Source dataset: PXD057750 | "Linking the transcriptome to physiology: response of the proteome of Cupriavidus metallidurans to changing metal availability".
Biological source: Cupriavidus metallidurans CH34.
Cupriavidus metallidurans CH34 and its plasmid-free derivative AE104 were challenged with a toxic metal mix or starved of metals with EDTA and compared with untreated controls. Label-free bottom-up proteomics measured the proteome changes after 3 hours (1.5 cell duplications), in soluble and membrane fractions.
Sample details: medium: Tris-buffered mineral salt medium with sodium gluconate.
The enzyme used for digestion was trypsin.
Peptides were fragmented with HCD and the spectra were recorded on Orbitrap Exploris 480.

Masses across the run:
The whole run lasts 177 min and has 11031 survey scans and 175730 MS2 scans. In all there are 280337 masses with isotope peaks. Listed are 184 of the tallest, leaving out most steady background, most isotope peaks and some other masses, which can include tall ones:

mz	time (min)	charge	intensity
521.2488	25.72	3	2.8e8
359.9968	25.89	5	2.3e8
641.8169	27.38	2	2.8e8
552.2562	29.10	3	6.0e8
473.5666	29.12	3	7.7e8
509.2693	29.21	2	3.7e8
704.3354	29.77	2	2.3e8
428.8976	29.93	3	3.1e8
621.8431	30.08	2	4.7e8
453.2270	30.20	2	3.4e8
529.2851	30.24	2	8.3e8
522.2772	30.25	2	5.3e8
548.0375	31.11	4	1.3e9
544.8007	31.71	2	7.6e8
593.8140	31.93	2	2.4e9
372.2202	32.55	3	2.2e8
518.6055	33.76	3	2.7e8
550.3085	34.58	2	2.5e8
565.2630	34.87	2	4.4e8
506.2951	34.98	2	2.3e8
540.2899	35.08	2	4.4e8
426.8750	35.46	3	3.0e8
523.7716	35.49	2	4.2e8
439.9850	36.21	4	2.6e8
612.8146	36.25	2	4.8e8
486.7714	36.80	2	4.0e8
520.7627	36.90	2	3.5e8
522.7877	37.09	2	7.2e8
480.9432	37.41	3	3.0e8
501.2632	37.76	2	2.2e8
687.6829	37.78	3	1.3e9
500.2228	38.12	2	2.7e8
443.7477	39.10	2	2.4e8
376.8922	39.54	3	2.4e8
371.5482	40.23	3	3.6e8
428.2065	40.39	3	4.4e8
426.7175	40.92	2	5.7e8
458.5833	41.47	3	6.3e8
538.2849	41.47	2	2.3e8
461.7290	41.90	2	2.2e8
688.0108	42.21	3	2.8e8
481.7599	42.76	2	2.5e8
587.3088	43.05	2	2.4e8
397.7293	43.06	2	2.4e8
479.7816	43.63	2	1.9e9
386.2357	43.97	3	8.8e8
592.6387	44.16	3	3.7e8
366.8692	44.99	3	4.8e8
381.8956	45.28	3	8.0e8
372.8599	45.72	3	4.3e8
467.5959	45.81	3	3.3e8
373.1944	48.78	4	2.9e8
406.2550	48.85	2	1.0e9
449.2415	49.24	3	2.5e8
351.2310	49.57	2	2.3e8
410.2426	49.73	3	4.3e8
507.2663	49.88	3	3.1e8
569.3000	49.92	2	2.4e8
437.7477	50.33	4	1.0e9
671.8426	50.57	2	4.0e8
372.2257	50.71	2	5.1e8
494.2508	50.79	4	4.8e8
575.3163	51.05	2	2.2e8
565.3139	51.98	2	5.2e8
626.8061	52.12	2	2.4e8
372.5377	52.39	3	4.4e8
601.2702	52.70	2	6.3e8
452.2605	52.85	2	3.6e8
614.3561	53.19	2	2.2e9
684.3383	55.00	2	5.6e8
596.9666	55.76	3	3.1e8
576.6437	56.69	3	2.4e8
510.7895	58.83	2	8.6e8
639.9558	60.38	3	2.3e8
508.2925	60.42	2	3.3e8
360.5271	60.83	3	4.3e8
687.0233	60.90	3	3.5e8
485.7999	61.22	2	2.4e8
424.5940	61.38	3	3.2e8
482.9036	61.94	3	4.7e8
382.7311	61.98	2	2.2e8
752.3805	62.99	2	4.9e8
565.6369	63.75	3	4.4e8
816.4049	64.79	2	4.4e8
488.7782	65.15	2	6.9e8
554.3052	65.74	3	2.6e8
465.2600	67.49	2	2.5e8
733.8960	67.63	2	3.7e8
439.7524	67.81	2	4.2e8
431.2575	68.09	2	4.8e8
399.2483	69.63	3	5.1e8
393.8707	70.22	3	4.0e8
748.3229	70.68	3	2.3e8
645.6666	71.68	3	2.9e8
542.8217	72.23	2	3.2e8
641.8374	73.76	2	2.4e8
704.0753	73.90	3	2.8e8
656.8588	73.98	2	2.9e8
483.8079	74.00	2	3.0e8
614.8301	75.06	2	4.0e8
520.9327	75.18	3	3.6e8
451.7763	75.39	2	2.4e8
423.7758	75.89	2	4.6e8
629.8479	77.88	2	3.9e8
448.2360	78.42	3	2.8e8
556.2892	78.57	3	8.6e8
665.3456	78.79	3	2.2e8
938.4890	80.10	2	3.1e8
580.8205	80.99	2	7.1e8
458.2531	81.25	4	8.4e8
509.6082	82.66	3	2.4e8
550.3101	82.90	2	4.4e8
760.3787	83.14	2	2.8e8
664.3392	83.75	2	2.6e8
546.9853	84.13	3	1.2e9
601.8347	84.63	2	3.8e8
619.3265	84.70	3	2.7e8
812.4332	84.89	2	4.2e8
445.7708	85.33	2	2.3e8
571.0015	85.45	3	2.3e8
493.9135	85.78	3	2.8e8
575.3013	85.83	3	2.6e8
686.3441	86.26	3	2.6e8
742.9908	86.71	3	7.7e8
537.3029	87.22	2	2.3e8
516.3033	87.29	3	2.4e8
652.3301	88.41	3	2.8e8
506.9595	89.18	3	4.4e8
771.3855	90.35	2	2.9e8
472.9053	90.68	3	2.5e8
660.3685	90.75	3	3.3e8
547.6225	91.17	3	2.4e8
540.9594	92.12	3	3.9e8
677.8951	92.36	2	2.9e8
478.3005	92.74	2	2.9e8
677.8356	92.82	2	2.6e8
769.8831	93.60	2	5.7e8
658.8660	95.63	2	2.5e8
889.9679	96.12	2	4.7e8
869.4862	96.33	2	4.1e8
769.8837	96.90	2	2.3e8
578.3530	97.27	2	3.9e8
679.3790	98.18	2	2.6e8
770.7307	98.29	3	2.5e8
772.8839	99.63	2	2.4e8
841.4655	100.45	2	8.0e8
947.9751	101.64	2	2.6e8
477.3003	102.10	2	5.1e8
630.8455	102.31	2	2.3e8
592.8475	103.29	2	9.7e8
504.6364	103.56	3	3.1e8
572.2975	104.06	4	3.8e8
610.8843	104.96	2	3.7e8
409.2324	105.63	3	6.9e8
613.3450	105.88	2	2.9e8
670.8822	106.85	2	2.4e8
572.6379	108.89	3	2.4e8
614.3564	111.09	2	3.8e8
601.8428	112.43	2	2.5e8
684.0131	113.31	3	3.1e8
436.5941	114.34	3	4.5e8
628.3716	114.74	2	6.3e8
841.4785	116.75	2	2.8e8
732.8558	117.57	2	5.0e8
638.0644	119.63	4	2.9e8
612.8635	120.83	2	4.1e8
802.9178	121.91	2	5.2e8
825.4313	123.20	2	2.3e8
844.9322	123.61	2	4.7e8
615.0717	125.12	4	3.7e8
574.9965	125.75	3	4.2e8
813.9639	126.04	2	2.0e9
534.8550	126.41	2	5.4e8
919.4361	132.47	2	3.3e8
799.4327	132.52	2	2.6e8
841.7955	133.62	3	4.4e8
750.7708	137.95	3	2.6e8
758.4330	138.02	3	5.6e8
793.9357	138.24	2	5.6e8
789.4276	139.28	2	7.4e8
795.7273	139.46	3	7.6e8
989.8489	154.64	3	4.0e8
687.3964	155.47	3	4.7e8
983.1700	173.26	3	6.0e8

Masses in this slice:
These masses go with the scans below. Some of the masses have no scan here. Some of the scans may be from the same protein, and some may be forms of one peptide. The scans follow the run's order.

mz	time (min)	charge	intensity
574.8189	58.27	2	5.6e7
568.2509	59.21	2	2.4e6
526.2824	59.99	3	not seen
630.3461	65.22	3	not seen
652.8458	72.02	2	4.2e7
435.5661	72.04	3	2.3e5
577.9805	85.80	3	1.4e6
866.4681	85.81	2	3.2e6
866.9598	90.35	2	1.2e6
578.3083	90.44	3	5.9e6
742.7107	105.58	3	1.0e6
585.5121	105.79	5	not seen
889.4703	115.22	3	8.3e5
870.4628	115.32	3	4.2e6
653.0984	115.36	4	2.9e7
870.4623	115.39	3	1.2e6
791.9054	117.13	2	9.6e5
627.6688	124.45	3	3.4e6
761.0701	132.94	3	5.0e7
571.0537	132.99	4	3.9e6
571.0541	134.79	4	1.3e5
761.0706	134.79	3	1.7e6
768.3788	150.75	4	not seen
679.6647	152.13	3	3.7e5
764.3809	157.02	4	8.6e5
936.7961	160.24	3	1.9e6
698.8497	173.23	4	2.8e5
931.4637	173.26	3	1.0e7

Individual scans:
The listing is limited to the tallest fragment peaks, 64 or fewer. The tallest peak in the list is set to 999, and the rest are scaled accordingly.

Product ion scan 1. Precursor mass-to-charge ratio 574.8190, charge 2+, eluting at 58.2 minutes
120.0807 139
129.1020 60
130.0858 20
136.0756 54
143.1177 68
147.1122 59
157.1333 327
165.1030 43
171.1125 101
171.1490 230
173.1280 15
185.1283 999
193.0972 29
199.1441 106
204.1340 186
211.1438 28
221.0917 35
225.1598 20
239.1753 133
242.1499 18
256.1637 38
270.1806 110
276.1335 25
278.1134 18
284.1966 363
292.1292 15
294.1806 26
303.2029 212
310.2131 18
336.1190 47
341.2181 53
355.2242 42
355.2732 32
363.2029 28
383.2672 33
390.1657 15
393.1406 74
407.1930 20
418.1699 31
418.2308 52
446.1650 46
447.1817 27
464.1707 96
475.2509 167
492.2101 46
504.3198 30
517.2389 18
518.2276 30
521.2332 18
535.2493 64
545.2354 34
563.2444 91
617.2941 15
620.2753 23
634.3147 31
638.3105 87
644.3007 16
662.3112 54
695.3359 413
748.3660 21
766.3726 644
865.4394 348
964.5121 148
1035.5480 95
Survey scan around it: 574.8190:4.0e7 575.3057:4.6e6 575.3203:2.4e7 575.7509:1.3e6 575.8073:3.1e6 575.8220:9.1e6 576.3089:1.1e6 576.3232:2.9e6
Interpreted peaks: y1+ +K = 147.1122, y2+ +G = 204.1340, y3+ +V = 303.2029, y4+ +D = 418.2308, y5+ +G = 475.2509, y6+ +Y = 638.3105, y7+ +G = 695.3359, y8+ +A = 766.3726, y9+ +V = 865.4394, y10+ +V = 964.5121, y11+ +A = 1035.5480, b2+ +IA = 185.1283, b3+ +V = 284.1966, b4+ +V = 383.2672, y1-H2O+ = 129.1020, y1-NH3+ = 130.0858, y8-H2O+ = 748.3660, a2+ = 157.1333, a4+ = 355.2732, internal AV-CO = 143.1177, internal AV = 171.1125, internal VV-CO = 171.1490, internal GY-CO = 193.0972, internal VV = 199.1441, internal GY = 221.0917, internal AVV = 270.1806, internal GYG = 278.1134, internal AGY = 292.1292, internal YGD = 336.1190, internal AVVA = 341.2181, internal GYGD = 393.1406, imm. Y = 136.0756
Proposed peptide: IAVVAGYGDVGK
Estimated confidence: 99%
Protein: Adenosylhomocysteinase (ahcY, Q1LS20)

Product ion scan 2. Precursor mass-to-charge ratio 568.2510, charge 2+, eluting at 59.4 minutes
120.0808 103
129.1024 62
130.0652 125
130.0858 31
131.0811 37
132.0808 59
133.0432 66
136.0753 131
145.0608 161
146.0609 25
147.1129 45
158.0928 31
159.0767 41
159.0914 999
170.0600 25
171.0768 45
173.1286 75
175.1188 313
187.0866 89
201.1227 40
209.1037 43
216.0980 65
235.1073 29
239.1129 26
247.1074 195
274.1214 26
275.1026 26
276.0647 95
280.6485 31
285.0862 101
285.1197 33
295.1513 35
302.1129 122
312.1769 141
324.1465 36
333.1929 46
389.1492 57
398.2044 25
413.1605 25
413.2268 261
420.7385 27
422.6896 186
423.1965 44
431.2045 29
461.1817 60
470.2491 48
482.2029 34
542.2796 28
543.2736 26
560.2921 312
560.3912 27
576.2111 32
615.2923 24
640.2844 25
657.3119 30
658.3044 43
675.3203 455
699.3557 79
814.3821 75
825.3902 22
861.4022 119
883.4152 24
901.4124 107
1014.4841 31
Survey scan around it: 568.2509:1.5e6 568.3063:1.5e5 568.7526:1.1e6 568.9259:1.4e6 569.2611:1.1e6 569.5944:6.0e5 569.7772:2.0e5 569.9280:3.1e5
Interpreted peaks: y1+ +R = 175.1188, y2+ +H = 312.1769, y3+ +T = 413.2268, y4+ +F = 560.2921, y4++ = 280.6485, y5+ +D = 675.3203, y6+ +W = 861.4022, y6++ = 431.2045, b2+ +[Glu->pyro-Glu]-EY = 275.1026, b3+ +W = 461.1817, b4+ +D = 576.2111, y1-NH3+ = 158.0928, y2-NH3+ = 295.1513, y4-H2O+ = 542.2796, y4-NH3+ = 543.2736, y5-H2O+ = 657.3119, y5-NH3+ = 658.3044, y6-NH3++ = 422.6896, a2+ = 247.1074, internal TH = 239.1129, internal WD = 302.1129, imm. F = 120.0808, imm. Y = 136.0753, imm. W = 159.0914
Proposed peptide: [Glu->pyro-Glu]-EYWDFTHR
Estimated confidence: 75%
Protein: Adenosylhomocysteinase (ahcY, Q1LS20), if the peptide is right

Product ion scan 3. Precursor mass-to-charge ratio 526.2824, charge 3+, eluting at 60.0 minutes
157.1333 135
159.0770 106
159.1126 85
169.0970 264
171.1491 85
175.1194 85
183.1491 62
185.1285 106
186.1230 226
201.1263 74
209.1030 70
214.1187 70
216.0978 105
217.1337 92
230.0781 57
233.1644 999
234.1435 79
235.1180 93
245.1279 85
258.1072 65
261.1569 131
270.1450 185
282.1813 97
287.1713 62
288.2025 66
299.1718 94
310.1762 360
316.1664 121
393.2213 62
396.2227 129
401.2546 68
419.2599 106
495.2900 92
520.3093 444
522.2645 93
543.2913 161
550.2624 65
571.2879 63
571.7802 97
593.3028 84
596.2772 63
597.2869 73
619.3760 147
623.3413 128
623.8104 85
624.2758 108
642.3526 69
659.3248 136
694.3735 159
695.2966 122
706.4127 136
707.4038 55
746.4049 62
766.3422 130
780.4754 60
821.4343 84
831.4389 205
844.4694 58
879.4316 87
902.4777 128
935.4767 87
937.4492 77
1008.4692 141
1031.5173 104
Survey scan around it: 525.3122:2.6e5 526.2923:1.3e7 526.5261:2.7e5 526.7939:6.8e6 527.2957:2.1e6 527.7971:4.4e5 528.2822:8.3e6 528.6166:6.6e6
Interpreted peaks: y2+ +SK = 234.1435, y3+ +K[Carbamidomethyl] = 419.2599, y4+ +T = 520.3093, y5+ +V = 619.3760, y6+ +S = 706.4127, y7+ +D = 821.4343, y8+ +N = 935.4767, b2+ +FP = 245.1279, b3+ +A = 316.1664, b5+ +IN = 543.2913, y3-H2O++ = 201.1263, a2+ = 217.1337, internal PAI = 282.1813, internal AIN = 299.1718, internal PAIN = 396.2227, internal PAINV = 495.2900
Proposed peptide: FPAINVNDSVTK[Carbamidomethyl]SK
Estimated confidence: 90%
Protein: Adenosylhomocysteinase (ahcY, Q1LS20)

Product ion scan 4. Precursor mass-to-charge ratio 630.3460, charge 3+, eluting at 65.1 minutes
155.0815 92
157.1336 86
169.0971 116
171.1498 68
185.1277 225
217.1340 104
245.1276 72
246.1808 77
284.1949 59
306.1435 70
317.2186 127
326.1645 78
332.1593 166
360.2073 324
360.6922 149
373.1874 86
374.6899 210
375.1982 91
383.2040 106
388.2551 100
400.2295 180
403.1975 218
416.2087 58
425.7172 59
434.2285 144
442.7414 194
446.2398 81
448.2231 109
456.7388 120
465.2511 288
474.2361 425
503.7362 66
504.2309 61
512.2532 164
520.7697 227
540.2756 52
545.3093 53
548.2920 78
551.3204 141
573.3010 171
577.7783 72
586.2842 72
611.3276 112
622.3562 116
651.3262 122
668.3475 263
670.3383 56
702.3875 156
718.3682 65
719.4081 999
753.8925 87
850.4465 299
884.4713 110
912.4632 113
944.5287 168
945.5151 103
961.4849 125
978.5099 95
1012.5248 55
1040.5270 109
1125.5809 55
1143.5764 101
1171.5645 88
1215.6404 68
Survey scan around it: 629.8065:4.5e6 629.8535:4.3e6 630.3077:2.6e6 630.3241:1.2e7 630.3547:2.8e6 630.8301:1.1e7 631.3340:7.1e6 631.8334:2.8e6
Interpreted peaks: y7+ = 702.3875, y9+ +GK[Carbamidomethyl] = 944.5287, y12+ +GDV = 1215.6404, y14++ +GY = 718.3682, y15++ +A = 753.8925, b2+ +IA = 185.1277, b3+ +V = 284.1949, b10+ = 945.5151, a2+ = 157.1336
Proposed peptide: IAVVAGYGDVGK[Carbamidomethyl]GSAQALR
Estimated confidence: 35%
Protein: Adenosylhomocysteinase (ahcY, Q1LS20), if the peptide is right

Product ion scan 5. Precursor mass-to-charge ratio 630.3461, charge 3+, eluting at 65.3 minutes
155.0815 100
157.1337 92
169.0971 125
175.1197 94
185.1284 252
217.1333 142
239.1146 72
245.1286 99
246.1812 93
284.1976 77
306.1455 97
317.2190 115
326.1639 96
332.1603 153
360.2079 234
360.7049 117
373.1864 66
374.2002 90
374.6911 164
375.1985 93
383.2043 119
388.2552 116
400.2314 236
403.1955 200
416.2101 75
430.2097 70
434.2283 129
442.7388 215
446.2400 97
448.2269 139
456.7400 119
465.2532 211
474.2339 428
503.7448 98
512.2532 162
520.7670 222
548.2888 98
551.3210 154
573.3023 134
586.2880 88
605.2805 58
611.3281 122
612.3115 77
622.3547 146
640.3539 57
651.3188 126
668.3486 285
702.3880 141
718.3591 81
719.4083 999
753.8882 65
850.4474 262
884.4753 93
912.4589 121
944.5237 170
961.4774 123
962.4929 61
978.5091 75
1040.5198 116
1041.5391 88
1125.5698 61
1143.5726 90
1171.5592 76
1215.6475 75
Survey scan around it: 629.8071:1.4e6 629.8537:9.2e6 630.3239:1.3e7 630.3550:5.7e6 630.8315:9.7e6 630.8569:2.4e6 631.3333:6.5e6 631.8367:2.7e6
Interpreted peaks: y1+ +R = 175.1197, y7+ = 702.3880, y9+ +GK[Carbamidomethyl] = 944.5237, y12+ +GDV = 1215.6475, y14++ +GY = 718.3591, y15++ +A = 753.8882, b2+ +IA = 185.1284, b3+ +V = 284.1976, a2+ = 157.1337
Proposed peptide: IAVVAGYGDVGK[Carbamidomethyl]GSAQALR
Estimated confidence: 35%
Protein: Adenosylhomocysteinase (ahcY, Q1LS20), if the peptide is right

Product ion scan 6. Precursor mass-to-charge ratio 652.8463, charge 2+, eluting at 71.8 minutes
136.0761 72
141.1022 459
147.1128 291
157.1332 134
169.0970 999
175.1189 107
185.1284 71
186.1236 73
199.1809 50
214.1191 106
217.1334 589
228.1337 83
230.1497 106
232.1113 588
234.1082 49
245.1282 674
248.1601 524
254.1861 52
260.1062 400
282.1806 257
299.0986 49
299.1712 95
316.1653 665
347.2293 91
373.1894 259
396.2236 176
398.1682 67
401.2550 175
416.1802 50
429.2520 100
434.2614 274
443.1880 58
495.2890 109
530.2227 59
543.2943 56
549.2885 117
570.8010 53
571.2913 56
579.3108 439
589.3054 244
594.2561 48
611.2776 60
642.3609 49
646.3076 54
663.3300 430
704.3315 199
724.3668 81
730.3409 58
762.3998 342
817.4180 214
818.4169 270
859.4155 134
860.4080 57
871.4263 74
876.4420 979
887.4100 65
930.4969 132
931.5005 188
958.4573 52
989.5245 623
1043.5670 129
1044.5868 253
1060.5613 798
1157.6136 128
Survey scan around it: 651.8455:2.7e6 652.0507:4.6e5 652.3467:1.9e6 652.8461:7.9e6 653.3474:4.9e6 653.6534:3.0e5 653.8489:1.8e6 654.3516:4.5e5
Compared with scan 3, this peptide measures about 272.15 Da lighter. Recurring here: that scan's b2+, b3+ and b5+. Shifted by that mass: scan 3's y3+ to 147.1128 (y1+ here), y4+ to 248.1601 (y2+ here), y5+ to 347.2293 (y3+ here), y6+ to 434.2614 (y4+ here), y7+ to 549.2885 (y5+ here).
Interpreted peaks: y1+ +K = 147.1128, y2+ +T = 248.1601, y3+ +V = 347.2293, y4+ +S = 434.2614, y5+ +D = 549.2885, y6+ +N = 663.3300, y7+ +V = 762.3998, y8+ +N = 876.4420, y9+ +I = 989.5245, y10+ +A = 1060.5613, y11+ +P = 1157.6136, y11++ = 579.3108, b2+ +FP = 245.1282, b3+ +A = 316.1653, b4+ +I = 429.2520, b5+ +N = 543.2943, b6+ +V = 642.3609, b8+ +ND = 871.4263, b9+ +S = 958.4573, y2-H2O+ = 230.1497, y6-NH3+ = 646.3076, y7-NH3++ = 373.1894, y8-NH3+ = 859.4155, y11-NH3++ = 570.8010, a2+ = 217.1334, a4+ = 401.2550, internal PA-CO = 141.1022, internal AI-CO = 157.1332, internal PA = 169.0970, internal AI = 185.1284, internal NV-CO = 186.1236, internal NV = 214.1191, internal IN = 228.1337, internal PAI = 282.1806, internal AIN = 299.1712, internal PAIN = 396.2236, internal VNDS = 416.1802, internal NVND = 443.1880, internal PAINV = 495.2890
Proposed peptide: FPAINVNDSVTK
Estimated confidence: 99%
Protein: Adenosylhomocysteinase (ahcY, Q1LS20)

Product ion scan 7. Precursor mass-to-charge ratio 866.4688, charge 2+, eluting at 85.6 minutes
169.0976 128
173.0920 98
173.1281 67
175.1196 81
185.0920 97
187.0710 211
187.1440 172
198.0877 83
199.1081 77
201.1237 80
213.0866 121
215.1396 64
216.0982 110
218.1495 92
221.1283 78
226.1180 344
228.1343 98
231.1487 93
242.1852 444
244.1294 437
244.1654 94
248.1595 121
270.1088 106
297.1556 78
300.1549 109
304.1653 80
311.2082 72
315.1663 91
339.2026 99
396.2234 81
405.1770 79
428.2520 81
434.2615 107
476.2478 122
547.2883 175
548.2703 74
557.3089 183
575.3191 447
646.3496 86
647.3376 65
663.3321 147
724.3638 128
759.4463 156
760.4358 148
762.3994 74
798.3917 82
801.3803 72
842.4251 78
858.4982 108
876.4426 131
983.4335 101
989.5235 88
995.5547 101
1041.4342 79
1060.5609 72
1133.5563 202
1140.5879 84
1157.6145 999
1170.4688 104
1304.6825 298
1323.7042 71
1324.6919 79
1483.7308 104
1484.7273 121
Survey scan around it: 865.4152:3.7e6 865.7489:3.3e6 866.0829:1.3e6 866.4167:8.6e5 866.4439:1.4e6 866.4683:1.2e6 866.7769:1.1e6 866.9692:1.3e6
Compared with scan 6, the neutral mass is about 427.24 Da heavier. The peaks in common include that scan's y2+, y4+, y6+, y7+, y8+, y9+, y10+ and y11+.
Interpreted peaks: y2+ +TK = 248.1595, y4+ +SV = 434.2615, y6+ +ND = 663.3321, y7+ +V = 762.3994, y8+ +N = 876.4426, y9+ +I = 989.5235, y10+ +A = 1060.5609, y11+ +P = 1157.6145, y12+ +F = 1304.6825, b2+ +GE = 187.0710, b3+ +L = 300.1549, b4+ +K = 428.2520, b5+ +F = 575.3191, y11-NH3+ = 1140.5879, b5-H2O+ = 557.3089, internal PAIN = 396.2234
Proposed peptide: GELKFPAINVNDSVTK
Estimated confidence: 99%
Protein: Adenosylhomocysteinase (ahcY, Q1LS20)
Probable co-eluting peptide: AATLNTVTAAAQC[Carbamidomethyl]GGDVHVLVAGSNAK/3 at m/z 866.11, with y2+ = 218.1495, b3+ = 244.1294, y5+ = 476.2478, y7+ = 646.3496, y9+ = 858.4982, y14+ = 1323.7042, y15+ = 1483.7308

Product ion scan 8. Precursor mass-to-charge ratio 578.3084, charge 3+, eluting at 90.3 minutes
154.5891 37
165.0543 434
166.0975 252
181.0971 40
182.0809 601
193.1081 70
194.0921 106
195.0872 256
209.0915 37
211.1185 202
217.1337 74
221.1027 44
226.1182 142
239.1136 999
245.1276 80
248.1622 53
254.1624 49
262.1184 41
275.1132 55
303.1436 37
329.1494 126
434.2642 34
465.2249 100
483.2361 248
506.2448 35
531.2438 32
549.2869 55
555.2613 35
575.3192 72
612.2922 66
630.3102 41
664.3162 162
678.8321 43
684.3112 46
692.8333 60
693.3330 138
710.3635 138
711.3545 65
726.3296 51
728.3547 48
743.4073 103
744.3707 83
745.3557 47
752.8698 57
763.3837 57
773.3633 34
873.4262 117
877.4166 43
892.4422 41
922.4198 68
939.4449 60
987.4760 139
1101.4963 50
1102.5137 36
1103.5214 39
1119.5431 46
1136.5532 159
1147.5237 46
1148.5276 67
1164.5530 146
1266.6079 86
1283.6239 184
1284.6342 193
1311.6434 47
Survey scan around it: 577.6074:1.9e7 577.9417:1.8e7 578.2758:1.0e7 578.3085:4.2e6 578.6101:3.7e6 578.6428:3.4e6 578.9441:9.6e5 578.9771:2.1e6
Relative to scan 7, this peptide measures about 0.98 Da heavier. Recurring here: that scan's b5+, y2+ and y4+. Shifted by that mass: that scan's y6+ to 664.3162, y7+ to 763.3837, y8+ to 877.4166.
Interpreted peaks: y2+ +TK = 248.1622, y4+ +SV = 434.2642, y5+ +D = 549.2869, y6+ +N[Deamidated] = 664.3162, y7+ +V = 763.3837, y8+ +N = 877.4166, b5+ = 575.3192, b7+ +PA = 743.4073
Proposed peptide: GELKFPAINVN[Deamidated]DSVTK
Estimated confidence: 90%
Protein: Adenosylhomocysteinase (ahcY, Q1LS20)

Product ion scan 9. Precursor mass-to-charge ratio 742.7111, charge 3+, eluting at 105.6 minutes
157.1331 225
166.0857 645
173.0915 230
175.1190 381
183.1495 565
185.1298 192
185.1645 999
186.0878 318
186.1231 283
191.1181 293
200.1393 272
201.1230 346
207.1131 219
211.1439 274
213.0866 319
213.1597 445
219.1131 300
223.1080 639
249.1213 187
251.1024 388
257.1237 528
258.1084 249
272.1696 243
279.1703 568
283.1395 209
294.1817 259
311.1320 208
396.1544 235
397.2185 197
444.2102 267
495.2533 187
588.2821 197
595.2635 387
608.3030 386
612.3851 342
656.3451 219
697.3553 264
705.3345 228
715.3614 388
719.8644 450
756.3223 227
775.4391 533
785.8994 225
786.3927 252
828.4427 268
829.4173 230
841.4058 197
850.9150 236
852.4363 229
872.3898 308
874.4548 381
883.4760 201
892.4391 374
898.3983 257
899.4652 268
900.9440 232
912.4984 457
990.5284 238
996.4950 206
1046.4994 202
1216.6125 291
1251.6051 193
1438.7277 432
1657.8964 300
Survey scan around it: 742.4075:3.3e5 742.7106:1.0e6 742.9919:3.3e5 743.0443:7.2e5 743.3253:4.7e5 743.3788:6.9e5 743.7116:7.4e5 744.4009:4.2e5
Interpreted peaks: y1+ +F = 166.0857, y2+ +L = 279.1703, b4+ = 444.2102, b7+ +ASL = 715.3614, b8+ +I = 828.4427, b15++ = 785.8994, b17++ +ET = 900.9440, b5-H2O++ = 249.1213, b7-H2O+ = 697.3553, b17-NH3++ = 892.4391, a2+ = 173.0915
Proposed peptide: AEKDASLIAKPTSEEETFLF
Estimated confidence: 90%
Protein: Adenosylhomocysteinase (ahcY, Q1LS20)

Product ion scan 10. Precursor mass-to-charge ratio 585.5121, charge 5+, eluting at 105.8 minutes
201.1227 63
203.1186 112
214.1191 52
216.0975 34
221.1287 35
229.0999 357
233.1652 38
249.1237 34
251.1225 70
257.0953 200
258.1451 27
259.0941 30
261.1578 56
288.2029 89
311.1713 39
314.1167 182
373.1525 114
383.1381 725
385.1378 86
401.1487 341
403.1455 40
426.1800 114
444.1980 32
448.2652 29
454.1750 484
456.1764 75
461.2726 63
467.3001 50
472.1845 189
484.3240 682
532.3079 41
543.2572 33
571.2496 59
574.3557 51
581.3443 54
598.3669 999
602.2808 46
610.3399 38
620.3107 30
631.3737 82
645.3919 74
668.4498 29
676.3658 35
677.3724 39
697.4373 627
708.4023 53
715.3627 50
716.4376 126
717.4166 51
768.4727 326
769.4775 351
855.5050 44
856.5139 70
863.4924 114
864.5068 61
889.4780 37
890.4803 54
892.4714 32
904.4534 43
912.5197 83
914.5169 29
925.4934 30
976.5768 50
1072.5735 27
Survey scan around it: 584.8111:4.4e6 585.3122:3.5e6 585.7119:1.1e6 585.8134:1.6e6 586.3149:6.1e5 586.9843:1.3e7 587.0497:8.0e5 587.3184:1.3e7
Interpreted peaks: y3+ +K[Carbamidomethyl]EK = 461.2726, y4+ +I = 574.3557, y5+ +A = 645.3919, y6+ +A = 716.4376, y7+ +F = 863.4924, y8+ +L = 976.5768, y11++ +ETF = 677.3724, b6+ = 602.2808, b7+ +L = 715.3627, y2-H2O+ = 258.1451, b3-H2O+ = 311.1713, b5-H2O++ = 249.1237
Proposed peptide: AEKDASLIAKPTSEEETFLFAAIK[Carbamidomethyl]EK
Estimated confidence: 40%
Protein: Adenosylhomocysteinase (ahcY, Q1LS20), if the peptide is right

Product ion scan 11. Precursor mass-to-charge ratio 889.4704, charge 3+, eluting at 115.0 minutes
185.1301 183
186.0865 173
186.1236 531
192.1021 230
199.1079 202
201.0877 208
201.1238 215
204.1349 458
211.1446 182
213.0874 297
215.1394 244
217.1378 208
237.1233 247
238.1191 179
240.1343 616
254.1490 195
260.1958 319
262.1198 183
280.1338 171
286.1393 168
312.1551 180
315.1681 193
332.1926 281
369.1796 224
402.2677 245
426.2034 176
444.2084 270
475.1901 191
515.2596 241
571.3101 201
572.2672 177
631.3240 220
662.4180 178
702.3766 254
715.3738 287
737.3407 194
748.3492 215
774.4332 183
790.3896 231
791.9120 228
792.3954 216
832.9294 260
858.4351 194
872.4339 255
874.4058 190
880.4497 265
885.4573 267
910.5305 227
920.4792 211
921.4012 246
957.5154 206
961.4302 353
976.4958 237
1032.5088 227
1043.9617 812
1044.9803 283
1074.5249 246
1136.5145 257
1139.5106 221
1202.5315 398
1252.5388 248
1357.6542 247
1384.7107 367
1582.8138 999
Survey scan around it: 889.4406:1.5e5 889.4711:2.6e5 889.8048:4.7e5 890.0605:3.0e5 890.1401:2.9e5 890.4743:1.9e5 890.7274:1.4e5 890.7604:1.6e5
Interpreted peaks: no ion series assigned
Proposed peptide: unknown

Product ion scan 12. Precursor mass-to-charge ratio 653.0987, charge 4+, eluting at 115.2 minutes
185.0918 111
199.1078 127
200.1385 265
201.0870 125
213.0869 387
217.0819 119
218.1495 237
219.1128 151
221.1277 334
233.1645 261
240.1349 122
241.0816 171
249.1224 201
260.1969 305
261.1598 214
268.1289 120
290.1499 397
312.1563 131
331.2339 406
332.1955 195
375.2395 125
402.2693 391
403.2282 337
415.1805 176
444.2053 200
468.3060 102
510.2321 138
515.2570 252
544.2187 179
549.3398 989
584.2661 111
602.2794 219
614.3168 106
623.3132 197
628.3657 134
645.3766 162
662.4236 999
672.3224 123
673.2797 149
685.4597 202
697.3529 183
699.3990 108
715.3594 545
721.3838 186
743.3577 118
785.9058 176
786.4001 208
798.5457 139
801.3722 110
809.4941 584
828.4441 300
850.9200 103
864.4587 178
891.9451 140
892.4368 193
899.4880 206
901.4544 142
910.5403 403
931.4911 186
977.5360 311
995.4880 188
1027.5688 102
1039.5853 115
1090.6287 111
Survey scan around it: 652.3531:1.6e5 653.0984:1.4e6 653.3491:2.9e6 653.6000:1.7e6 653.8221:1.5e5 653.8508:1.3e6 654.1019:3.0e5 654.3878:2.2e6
Against scan 9, the neutral mass is about 383.25 Da heavier. Shared peaks include scan 9's b4+, b7+, b8+ and b15++. Shifted by that mass: that scan's y1+ to 549.3398 (y5+ here), y2+ to 662.4236 (y6+ here).
Interpreted peaks: y2+ +IK = 260.1969, y3+ +A = 331.2339, y4+ +A = 402.2693, y5+ +F = 549.3398, y6+ +L = 662.4236, y7+ +F = 809.4941, y8+ +T = 910.5403, y9+ +E = 1039.5853, b2+ +AE = 201.0870, b4+ +KD = 444.2053, b6+ +AS = 602.2794, b7+ +L = 715.3594, b8+ +I = 828.4441, b9+ +A = 899.4880, b10+ +K = 1027.5688, b14++ = 721.3838, b15++ +E = 785.9058, b3-NH3+ = 312.1563, b5-H2O++ = 249.1224, b6-H2O+ = 584.2661, b7-H2O+ = 697.3529, b17-H2O++ = 891.9451, b17-NH3++ = 892.4368, internal PT = 199.1078, internal AK = 200.1385, internal SE = 217.0819, internal FA = 219.1128, internal FL-CO = 233.1645, internal FL = 261.1598, internal FAA = 290.1499, internal LFA = 332.1955, internal PTSE = 415.1805
Proposed peptide: AEKDASLIAKPTSEEETFLFAAIK
Estimated confidence: 99%
Protein: Adenosylhomocysteinase (ahcY, Q1LS20)

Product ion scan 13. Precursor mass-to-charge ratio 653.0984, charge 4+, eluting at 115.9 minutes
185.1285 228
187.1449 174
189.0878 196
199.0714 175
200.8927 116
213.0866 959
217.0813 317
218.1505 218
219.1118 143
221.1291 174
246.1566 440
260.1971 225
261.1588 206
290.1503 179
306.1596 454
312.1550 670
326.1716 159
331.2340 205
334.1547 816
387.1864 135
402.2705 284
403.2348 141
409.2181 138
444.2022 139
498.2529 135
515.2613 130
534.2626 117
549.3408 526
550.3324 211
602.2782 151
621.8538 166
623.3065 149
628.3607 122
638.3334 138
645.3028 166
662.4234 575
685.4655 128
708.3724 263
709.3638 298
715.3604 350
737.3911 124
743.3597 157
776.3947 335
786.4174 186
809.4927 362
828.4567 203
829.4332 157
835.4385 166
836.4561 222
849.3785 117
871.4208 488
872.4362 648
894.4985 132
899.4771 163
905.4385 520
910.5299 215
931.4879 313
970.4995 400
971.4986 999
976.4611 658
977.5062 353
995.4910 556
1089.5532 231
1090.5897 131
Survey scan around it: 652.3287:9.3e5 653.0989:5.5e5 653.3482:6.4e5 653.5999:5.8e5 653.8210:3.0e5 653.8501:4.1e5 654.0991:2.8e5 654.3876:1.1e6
Same precursor as scan 12. Recurring here: scan 12's b9+, y2+, y3+, y4+, y5+, y6+, y7+ and y8+.
Interpreted peaks: y2+ +IK = 260.1971, y3+ +A = 331.2340, y4+ +A = 402.2705, y5+ +F = 549.3408, y6+ +L = 662.4234, y7+ +F = 809.4927, y8+ +T = 910.5299, b6+ = 602.2782, b7+ +L = 715.3604, b9+ +IA = 899.4771, b3-NH3+ = 312.1550, internal FAA = 290.1503, internal DASL = 387.1864, internal LFAA = 403.2348
Proposed peptide: AEKDASLIAKPTSEEETFLFAAIK
Estimated confidence: 99%
Protein: Adenosylhomocysteinase (ahcY, Q1LS20)

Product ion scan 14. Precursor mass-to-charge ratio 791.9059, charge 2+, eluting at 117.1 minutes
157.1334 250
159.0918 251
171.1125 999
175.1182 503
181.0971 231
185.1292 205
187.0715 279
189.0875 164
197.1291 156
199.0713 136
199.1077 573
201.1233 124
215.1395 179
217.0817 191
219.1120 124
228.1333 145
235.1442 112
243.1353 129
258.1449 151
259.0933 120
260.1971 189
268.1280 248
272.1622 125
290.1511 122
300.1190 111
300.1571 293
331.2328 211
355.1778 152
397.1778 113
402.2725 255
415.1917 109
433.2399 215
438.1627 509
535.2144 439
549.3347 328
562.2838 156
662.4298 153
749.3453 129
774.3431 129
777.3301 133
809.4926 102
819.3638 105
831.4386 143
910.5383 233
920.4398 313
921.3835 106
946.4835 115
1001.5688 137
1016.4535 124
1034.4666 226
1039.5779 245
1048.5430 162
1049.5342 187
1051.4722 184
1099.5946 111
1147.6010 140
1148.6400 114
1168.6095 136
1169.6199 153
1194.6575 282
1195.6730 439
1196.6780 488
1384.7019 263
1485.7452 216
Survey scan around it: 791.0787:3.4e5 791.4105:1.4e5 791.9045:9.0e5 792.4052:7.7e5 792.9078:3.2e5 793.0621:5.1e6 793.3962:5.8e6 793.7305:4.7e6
Compared with scan 13, the neutral mass is about 1026.57 Da lighter. The peaks in common include scan 13's y2+, y3+, y4+, y5+, y6+, y7+ and y8+.
Interpreted peaks: y2+ +IK = 260.1971, y3+ +A = 331.2328, y4+ +A = 402.2725, y5+ +F = 549.3347, y6+ +L = 662.4298, y7+ +F = 809.4926, y8+ +T = 910.5383, y9+ +E = 1039.5779, y10+ +E = 1168.6095, y12+ +SE = 1384.7019, y13+ +T = 1485.7452, b2+ +PT = 199.1077, b8+ = 921.3835, b9+ +L = 1034.4666, b2-H2O+ = 181.0971, b3-H2O+ = 268.1280, b4-H2O+ = 397.1778, b9-H2O+ = 1016.4535, a2+ = 171.1125, a3+ = 258.1449, internal FAA = 290.1511, y10+ 13C = 1169.6199
Proposed peptide: PTSEEETFLFAAIK
Estimated confidence: 99%
Protein: Adenosylhomocysteinase (ahcY, Q1LS20)

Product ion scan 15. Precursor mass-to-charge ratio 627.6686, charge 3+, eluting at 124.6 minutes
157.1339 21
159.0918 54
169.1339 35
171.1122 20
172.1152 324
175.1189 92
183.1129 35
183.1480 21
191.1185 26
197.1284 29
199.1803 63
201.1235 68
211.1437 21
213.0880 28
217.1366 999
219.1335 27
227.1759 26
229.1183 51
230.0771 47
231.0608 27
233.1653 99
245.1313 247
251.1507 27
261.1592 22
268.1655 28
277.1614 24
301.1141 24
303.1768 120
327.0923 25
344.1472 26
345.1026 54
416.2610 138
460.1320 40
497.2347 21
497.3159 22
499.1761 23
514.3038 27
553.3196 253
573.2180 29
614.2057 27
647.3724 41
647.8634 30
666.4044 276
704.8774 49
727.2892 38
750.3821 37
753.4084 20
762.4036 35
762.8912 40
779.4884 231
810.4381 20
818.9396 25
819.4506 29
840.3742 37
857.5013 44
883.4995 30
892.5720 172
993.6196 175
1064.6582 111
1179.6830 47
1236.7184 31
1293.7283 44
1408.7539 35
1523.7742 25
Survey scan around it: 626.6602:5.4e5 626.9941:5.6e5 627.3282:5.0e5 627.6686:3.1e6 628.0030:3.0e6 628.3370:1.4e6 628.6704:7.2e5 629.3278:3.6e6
Interpreted peaks: y1+ +R = 175.1189, y3+ +GA = 303.1768, y4+ +L = 416.2610, y5+ +H = 553.3196, y5++ = 277.1614, y6+ +L = 666.4044, y7+ +L = 779.4884, y8+ +L = 892.5720, y9+ +T = 993.6196, y9++ = 497.3159, y10+ +A = 1064.6582, y11+ +D = 1179.6830, y13+ +GG = 1293.7283, y13++ = 647.3724, y14+ +D = 1408.7539, y14++ = 704.8774, y15+ +D = 1523.7742, y16++ +L = 818.9396, b2+ +MI = 245.1313, a2+ = 217.1366, internal LG = 171.1122, internal IL-CO = 199.1803, internal LD-CO = 201.1235, internal IL = 227.1759, internal LD = 229.1183, internal DGG = 230.0771, internal DD = 231.0608, internal LH = 251.1507, internal GGDA = 301.1141, internal LDD = 344.1472, internal DDGG = 345.1026
Proposed peptide: MILDDGGDATLLLHLGAR
Estimated confidence: 99%
Protein: Adenosylhomocysteinase (ahcY, Q1LS20)

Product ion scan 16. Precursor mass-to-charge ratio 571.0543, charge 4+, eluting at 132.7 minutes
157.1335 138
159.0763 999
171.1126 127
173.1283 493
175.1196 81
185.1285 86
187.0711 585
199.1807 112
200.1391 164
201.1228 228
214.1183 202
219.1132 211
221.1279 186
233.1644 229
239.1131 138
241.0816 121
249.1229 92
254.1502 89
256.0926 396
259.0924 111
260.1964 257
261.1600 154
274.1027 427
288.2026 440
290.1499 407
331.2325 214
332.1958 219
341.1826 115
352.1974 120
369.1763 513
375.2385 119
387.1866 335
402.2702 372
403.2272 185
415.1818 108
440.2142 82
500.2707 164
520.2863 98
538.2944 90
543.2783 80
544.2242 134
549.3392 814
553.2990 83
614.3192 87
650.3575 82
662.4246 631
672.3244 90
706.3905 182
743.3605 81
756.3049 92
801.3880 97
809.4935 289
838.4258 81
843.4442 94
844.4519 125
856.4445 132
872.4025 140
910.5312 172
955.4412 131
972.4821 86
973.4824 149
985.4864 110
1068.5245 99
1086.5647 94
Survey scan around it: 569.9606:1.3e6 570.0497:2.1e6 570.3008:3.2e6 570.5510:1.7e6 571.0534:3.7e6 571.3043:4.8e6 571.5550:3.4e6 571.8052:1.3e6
Against scan 13, this peptide measures about 328.18 Da lighter. The peaks in common include that scan's y2+, y3+, y4+, y5+, y6+, y7+ and y8+. Shifted by that mass: scan 13's b6+ to 274.1027 (b3+ here), b7+ to 387.1866 (b4+ here).
Interpreted peaks: y2+ +IK = 260.1964, y3+ +A = 331.2325, y4+ +A = 402.2702, y5+ +F = 549.3392, y6+ +L = 662.4246, y7+ +F = 809.4935, y8+ +T = 910.5312, b2+ +DA = 187.0711, b3+ +S = 274.1027, b4+ +L = 387.1866, b5+ +I = 500.2707, b3-H2O+ = 256.0926, b4-H2O+ = 369.1763, b6-H2O+ = 553.2990, b15-H2O++ = 801.3880, a2+ = 159.0763, internal IA-CO = 157.1335, internal SL-CO = 173.1283, internal IA = 185.1285, internal AK = 200.1391, internal SL = 201.1228, internal FA = 219.1132, internal TF-CO = 221.1279, internal FL-CO = 233.1644, internal EE-H2O = 241.0816, internal TF = 249.1229, internal EE = 259.0924, internal FL = 261.1600, internal FAA = 290.1499, internal LFA = 332.1958, internal PTSE = 415.1818, internal PTSEE = 544.2242
Proposed peptide: DASLIAKPTSEEETFLFAAIK
Estimated confidence: 99%
Protein: Adenosylhomocysteinase (ahcY, Q1LS20)
Probable co-eluting peptide: THLVSPAMAAAAAIEGHFVDIR/4 at m/z 570.05, with y1+ = 175.1196, b2+ = 239.1131, y2+ = 288.2026, b3+ = 352.1974, y3+ = 403.2272, b5+ = 538.2944, b7+ = 706.3905, y7+ = 843.4442, y8+ = 972.4821

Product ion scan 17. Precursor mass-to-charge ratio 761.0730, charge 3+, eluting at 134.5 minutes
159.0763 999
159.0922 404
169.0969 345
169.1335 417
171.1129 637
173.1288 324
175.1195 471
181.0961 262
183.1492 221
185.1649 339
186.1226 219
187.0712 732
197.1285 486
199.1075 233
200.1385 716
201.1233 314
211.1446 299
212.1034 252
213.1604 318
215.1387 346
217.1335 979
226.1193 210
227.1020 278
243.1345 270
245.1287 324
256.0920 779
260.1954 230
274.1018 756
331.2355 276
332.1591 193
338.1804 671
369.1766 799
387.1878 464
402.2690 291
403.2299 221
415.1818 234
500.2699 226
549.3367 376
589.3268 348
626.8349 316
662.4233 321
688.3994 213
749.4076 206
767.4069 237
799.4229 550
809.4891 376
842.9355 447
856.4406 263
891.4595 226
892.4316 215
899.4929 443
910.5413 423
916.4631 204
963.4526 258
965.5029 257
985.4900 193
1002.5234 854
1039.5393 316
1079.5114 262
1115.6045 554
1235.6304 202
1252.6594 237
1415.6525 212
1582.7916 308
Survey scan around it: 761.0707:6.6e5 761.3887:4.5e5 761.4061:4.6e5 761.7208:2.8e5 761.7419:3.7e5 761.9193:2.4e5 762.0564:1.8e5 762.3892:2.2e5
Same neutral mass as scan 16, at another charge, but 2 min later. The peaks in common include that scan's b5+, y2+, y3+, y4+, y5+, y6+, y7+ and y8+.
Interpreted peaks: y2+ +IK = 260.1954, y3+ +A = 331.2355, y4+ +A = 402.2690, y5+ +F = 549.3367, y6+ +L = 662.4233, y7+ +F = 809.4891, y8+ +T = 910.5413, y14+ = 1582.7916, y16++ +AK = 891.4595, b2+ +DA = 187.0712, b3+ +S = 274.1018, b4+ +L = 387.1878, b5+ +I = 500.2699, y19-NH3++ = 1039.5393, b3-H2O+ = 256.0920, b4-H2O+ = 369.1766, a2+ = 159.0763, internal LFAA = 403.2299, internal PTSE = 415.1818
Proposed peptide: DASLIAKPTSEEETFLFAAIK
Estimated confidence: 99%
Protein: Adenosylhomocysteinase (ahcY, Q1LS20)

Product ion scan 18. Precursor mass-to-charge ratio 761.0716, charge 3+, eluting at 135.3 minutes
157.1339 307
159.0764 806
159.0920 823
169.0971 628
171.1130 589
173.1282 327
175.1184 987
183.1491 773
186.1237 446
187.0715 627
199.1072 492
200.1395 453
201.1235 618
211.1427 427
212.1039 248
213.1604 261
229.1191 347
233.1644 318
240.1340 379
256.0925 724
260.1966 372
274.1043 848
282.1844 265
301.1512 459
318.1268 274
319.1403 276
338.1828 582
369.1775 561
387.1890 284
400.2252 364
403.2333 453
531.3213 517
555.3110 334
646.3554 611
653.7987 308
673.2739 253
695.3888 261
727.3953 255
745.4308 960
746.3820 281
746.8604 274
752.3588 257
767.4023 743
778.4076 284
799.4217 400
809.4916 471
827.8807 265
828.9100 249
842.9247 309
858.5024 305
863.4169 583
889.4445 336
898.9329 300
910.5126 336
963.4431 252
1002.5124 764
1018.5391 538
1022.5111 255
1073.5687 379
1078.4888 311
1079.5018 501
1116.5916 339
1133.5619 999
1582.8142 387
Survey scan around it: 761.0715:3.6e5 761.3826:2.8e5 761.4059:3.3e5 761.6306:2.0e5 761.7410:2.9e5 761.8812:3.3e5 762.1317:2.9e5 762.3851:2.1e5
Same precursor as scan 17. Shared peaks include that scan's b2+, b3+, b4+, y2+, y7+ and y14+.
Interpreted peaks: y2+ +IK = 260.1966, y7+ = 809.4916, y14+ = 1582.8142, b2+ +DA = 187.0715, b3+ +S = 274.1043, b4+ +L = 387.1890, b3-H2O+ = 256.0925, b4-H2O+ = 369.1775, b19-H2O++ = 1002.5124, a2+ = 159.0764, internal LFAA = 403.2333, internal PTSEEE = 673.2739
Proposed peptide: DASLIAKPTSEEETFLFAAIK
Estimated confidence: 90%
Protein: Adenosylhomocysteinase (ahcY, Q1LS20)

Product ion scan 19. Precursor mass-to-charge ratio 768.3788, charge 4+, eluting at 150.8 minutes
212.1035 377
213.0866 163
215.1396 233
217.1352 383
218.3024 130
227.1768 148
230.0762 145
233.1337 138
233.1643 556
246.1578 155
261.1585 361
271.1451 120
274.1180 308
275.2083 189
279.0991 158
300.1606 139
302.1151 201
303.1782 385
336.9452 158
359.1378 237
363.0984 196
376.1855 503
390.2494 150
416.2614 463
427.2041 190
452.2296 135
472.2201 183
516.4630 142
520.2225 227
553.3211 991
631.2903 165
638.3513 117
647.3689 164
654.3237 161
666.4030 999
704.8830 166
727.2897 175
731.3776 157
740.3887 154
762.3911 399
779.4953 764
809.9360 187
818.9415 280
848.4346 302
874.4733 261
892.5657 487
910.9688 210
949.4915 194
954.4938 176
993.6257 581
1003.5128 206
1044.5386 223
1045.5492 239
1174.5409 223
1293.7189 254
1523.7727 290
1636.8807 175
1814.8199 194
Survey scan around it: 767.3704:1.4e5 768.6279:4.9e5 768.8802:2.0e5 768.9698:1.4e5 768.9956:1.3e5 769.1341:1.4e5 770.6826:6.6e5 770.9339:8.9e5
Compared with scan 15, this peptide measures about 1189.50 Da heavier. Shared peaks include that scan's y7+, y8+, y9+, y13+, y13++, y14++, y15+ and y16++.
Interpreted peaks: y2+ +AR = 246.1578, y3+ +G = 303.1782, y4+ +L = 416.2614, y5+ +H = 553.3211, y6+ +L = 666.4030, y7+ +L = 779.4953, y7++ = 390.2494, y8+ +L = 892.5657, y9+ +T = 993.6257, y13+ = 1293.7189, y13++ = 647.3689, y14++ +D = 704.8830, y15+ +D = 1523.7727, y15++ = 762.3911, y16+ +L = 1636.8807, y16++ = 818.9415, b2+ +IF = 261.1585, b3+ +D = 376.1855, y13-H2O++ = 638.3513, y16-H2O++ = 809.9360, y20-H2O++ = 1045.5492, a2+ = 233.1643, internal PN = 212.1035, internal TL = 215.1396, internal IL = 227.1768, internal DGG = 230.0762, internal DW-CO = 274.1180, internal DW = 302.1151, internal PNM[Oxidation] = 359.1378, internal PNM[Oxidation]I = 472.2201, internal FDWA = 520.2225
Proposed peptide: IFDWADGGTPNM[Oxidation]ILDDGGDATLLLHLGAR
Estimated confidence: 99%
Protein: Adenosylhomocysteinase (ahcY, Q1LS20)

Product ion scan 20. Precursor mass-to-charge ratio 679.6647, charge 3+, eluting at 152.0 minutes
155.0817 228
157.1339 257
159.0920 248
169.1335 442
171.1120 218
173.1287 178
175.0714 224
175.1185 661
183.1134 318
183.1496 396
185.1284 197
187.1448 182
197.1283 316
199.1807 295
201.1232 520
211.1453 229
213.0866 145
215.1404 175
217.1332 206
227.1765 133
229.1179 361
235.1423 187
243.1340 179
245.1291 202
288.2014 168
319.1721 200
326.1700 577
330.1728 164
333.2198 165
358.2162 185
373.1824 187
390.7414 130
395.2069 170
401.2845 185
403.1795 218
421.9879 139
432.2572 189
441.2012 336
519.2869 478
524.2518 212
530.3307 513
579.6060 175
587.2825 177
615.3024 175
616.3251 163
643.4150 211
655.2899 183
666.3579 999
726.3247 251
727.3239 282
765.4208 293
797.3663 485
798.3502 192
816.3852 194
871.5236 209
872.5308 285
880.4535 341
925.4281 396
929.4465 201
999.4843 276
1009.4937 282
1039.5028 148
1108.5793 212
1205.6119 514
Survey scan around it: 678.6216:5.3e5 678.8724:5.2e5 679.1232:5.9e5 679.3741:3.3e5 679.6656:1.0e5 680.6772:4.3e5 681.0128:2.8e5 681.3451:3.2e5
Interpreted peaks: y1+ +R = 175.1185, y3+ +GY = 395.2069, y4+ +E = 524.2518, y5+ +M = 655.2899, y6+ +A = 726.3247, y7+ +A = 797.3663, y8+ +Q = 925.4281, b2+ +VT = 201.1232, b9+ = 999.4843, b2-H2O+ = 183.1134, a2+ = 173.1287, internal IDP = 326.1700
Proposed peptide: VTEIDPIC[Carbamidomethyl]ALQAAMEGYR
Estimated confidence: 99%
Protein: Adenosylhomocysteinase (ahcY, Q1LS20)

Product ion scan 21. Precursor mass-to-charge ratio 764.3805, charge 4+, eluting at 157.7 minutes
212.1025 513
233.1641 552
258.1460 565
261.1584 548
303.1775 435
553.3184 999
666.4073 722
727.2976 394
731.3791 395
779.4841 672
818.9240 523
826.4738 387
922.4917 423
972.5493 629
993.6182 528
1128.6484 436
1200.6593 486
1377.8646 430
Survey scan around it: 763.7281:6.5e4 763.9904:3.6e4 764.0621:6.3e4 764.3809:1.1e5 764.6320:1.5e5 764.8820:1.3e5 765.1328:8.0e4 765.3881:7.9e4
Relative to scan 19, this peptide measures about 15.99 Da lighter. Recurring here: that scan's b2+, y3+, y5+, y6+, y7+, y9+ and y16++.
Interpreted peaks: y3+ +GAR = 303.1775, y5+ +HL = 553.3184, y6+ +L = 666.4073, y7+ +L = 779.4841, y9+ +TL = 993.6182, y16++ = 818.9240, b2+ +IF = 261.1584, a2+ = 233.1641, internal PN = 212.1025
Proposed peptide: IFDWADGGTPNMILDDGGDATLLLHLGAR
Estimated confidence: 90%
Protein: Adenosylhomocysteinase (ahcY, Q1LS20)

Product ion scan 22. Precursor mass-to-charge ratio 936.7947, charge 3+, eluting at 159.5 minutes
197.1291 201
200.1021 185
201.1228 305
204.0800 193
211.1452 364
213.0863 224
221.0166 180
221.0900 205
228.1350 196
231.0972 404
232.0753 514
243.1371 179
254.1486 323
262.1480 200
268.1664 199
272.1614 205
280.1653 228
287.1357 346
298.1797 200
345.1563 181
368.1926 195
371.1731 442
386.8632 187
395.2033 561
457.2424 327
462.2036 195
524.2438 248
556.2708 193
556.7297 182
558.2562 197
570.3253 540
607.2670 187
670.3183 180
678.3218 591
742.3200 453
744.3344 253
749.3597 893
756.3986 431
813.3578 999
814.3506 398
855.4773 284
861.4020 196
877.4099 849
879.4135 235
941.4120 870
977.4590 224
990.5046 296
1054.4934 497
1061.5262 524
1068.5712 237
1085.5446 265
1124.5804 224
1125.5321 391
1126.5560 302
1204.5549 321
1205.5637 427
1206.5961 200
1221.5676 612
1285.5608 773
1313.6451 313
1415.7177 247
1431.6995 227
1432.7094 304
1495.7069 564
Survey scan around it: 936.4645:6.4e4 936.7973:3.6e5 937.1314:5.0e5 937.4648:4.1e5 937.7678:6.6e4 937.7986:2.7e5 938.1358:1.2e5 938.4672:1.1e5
Interpreted peaks: y3+ +GYR = 395.2033, y4+ +E = 524.2438, y6+ +AM[Oxidation] = 742.3200, y7+ +A = 813.3578, y8+ +Q = 941.4120, y9+ +L = 1054.4934, y10+ +A = 1125.5321, y11+ +C[Carbamidomethyl] = 1285.5608, y13+ +PI = 1495.7069, y17++ = 977.4590, b3+ +ALS = 272.1614, b6+ +AQV = 570.3253, b7+ +W = 756.3986, b8+ +V = 855.4773, b10+ +TE = 1085.5446, y6-CH4SO+ = 678.3218, y7-CH4SO+ = 749.3597, y8-CH4SO+ = 877.4099, y8-H2O++ = 462.2036, y9-CH4SO+ = 990.5046, y11-CH4SO+ = 1221.5676, y13-CH4SO+ = 1431.6995, b3-H2O+ = 254.1486, internal SAQ = 287.1357, internal IC[Carbamidomethyl]A = 345.1563, internal PIC[Carbamidomethyl] = 371.1731, y13-CH4SO+ 13C = 1432.7094
Proposed peptide: ALSAQVWVTEIDPIC[Carbamidomethyl]ALQAAM[Oxidation]EGYR
Estimated confidence: 99%
Protein: Adenosylhomocysteinase (ahcY, Q1LS20)

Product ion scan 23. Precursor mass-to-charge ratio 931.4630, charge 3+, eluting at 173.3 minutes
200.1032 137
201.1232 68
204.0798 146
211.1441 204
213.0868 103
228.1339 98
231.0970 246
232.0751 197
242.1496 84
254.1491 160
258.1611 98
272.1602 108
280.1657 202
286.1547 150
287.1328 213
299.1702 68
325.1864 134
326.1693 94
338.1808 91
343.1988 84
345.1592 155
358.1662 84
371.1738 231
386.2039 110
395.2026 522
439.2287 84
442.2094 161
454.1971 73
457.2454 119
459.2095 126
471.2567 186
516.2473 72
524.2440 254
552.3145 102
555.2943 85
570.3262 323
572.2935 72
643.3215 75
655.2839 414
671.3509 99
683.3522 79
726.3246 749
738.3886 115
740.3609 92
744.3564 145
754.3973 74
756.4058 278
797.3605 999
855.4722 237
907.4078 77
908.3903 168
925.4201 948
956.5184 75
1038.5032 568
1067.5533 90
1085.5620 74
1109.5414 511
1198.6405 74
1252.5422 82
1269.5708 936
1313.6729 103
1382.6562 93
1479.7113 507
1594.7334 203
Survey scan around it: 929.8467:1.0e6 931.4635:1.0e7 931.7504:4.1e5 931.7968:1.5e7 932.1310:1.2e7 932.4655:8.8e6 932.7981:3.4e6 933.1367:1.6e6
Compared with scan 22, the neutral mass is about 16.00 Da lighter. Shared peaks include scan 22's b3+, b6+, b7+, b8+, b10+, y3+ and y4+. Shifted by that mass: that scan's y6+ to 726.3246, y7+ to 797.3605, y8+ to 925.4201, y9+ to 1038.5032, y10+ to 1109.5414.
Interpreted peaks: y2+ +YR = 338.1808, y3+ +G = 395.2026, y4+ +E = 524.2440, y5+ +M = 655.2839, y6+ +A = 726.3246, y7+ +A = 797.3605, y8+ +Q = 925.4201, y9+ +L = 1038.5032, y10+ +A = 1109.5414, y11+ +C[Carbamidomethyl] = 1269.5708, y12+ +I = 1382.6562, y13+ +P = 1479.7113, y13++ = 740.3609, y14+ +D = 1594.7334, b3+ +ALS = 272.1602, b4+ +A = 343.1988, b5+ +Q = 471.2567, b6+ +V = 570.3262, b7+ +W = 756.4058, b8+ +V = 855.4722, b9+ +T = 956.5184, b10+ +E = 1085.5620, b11+ +I = 1198.6405, b12+ +D = 1313.6729, y8-H2O+ = 907.4078, y8-NH3+ = 908.3903, y11-NH3+ = 1252.5422, b3-H2O+ = 254.1491, b4-H2O+ = 325.1864, b6-H2O+ = 552.3145, b7-H2O+ = 738.3886, b10-H2O+ = 1067.5533, internal AQ = 200.1032, internal LS = 201.1232, internal C[Carbamidomethyl]A-CO = 204.0798, internal PI = 211.1441, internal DP = 213.0868, internal QV = 228.1339, internal TE = 231.0970, internal C[Carbamidomethyl]A = 232.0751, internal LQ = 242.1496, internal VW-CO = 258.1611, internal VW = 286.1547, internal SAQ = 287.1328, internal AQV = 299.1702, internal IDP = 326.1693, internal IC[Carbamidomethyl]A = 345.1592, internal PIC[Carbamidomethyl] = 371.1738, internal SAQV = 386.2039, internal PIC[Carbamidomethyl]A = 442.2094, internal TEID = 459.2095, internal WVTE = 516.2473, internal PIC[Carbamidomethyl]AL = 555.2943, internal PIC[Carbamidomethyl]ALQ = 683.3522
Proposed peptide: ALSAQVWVTEIDPIC[Carbamidomethyl]ALQAAMEGYR
Estimated confidence: 99%
Protein: Adenosylhomocysteinase (ahcY, Q1LS20)

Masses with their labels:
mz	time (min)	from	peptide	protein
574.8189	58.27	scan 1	IAVVAGYGDVGK	ahcY
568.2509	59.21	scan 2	[Glu->pyro-Glu]-EYWDFTHR (uncertain)	ahcY, if the peptide is right
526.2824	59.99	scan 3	FPAINVNDSVTK[Carbamidomethyl]SK	ahcY
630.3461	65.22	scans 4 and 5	IAVVAGYGDVGK[Carbamidomethyl]GSAQALR (only a guess)	ahcY, if the peptide is right
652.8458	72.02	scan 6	FPAINVNDSVTK	ahcY
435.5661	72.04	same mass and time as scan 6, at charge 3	FPAINVNDSVTK	ahcY
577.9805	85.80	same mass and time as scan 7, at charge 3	GELKFPAINVNDSVTK	ahcY
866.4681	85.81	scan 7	GELKFPAINVNDSVTK	ahcY
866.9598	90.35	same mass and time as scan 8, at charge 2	GELKFPAINVN[Deamidated]DSVTK	ahcY
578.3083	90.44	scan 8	GELKFPAINVN[Deamidated]DSVTK	ahcY
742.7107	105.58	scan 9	AEKDASLIAKPTSEEETFLF	ahcY
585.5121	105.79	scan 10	AEKDASLIAKPTSEEETFLFAAIK[Carbamidomethyl]EK (only a guess)	ahcY, if the peptide is right
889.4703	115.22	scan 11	not assigned	-
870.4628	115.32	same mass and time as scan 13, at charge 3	AEKDASLIAKPTSEEETFLFAAIK	ahcY
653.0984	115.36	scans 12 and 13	AEKDASLIAKPTSEEETFLFAAIK	ahcY
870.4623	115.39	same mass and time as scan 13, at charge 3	AEKDASLIAKPTSEEETFLFAAIK	ahcY
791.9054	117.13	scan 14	PTSEEETFLFAAIK	ahcY
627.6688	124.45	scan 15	MILDDGGDATLLLHLGAR	ahcY
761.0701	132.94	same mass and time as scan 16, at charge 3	DASLIAKPTSEEETFLFAAIK	ahcY
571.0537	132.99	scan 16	DASLIAKPTSEEETFLFAAIK	ahcY
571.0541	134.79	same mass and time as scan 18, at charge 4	DASLIAKPTSEEETFLFAAIK	ahcY
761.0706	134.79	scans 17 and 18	DASLIAKPTSEEETFLFAAIK	ahcY
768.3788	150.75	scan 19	IFDWADGGTPNM[Oxidation]ILDDGGDATLLLHLGAR	ahcY
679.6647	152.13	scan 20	VTEIDPIC[Carbamidomethyl]ALQAAMEGYR	ahcY
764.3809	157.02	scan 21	IFDWADGGTPNMILDDGGDATLLLHLGAR	ahcY
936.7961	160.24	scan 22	ALSAQVWVTEIDPIC[Carbamidomethyl]ALQAAM[Oxidation]EGYR	ahcY
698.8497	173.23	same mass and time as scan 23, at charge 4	ALSAQVWVTEIDPIC[Carbamidomethyl]ALQAAMEGYR	ahcY
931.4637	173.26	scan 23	ALSAQVWVTEIDPIC[Carbamidomethyl]ALQAAMEGYR	ahcY

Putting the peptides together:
- Scans 1, 3, 6, 7, 8, 9, 12, 13, 14, 15, 16, 17, 18, 19, 20, 21, 22 and 23: 12 peptides of Adenosylhomocysteinase (ahcY, Q1LS20). These scans cover residues 121-173, 211-228, 255-266 and 274-298 of its 472 residues. Scans 2, 4, 5 and 10 may belong here too.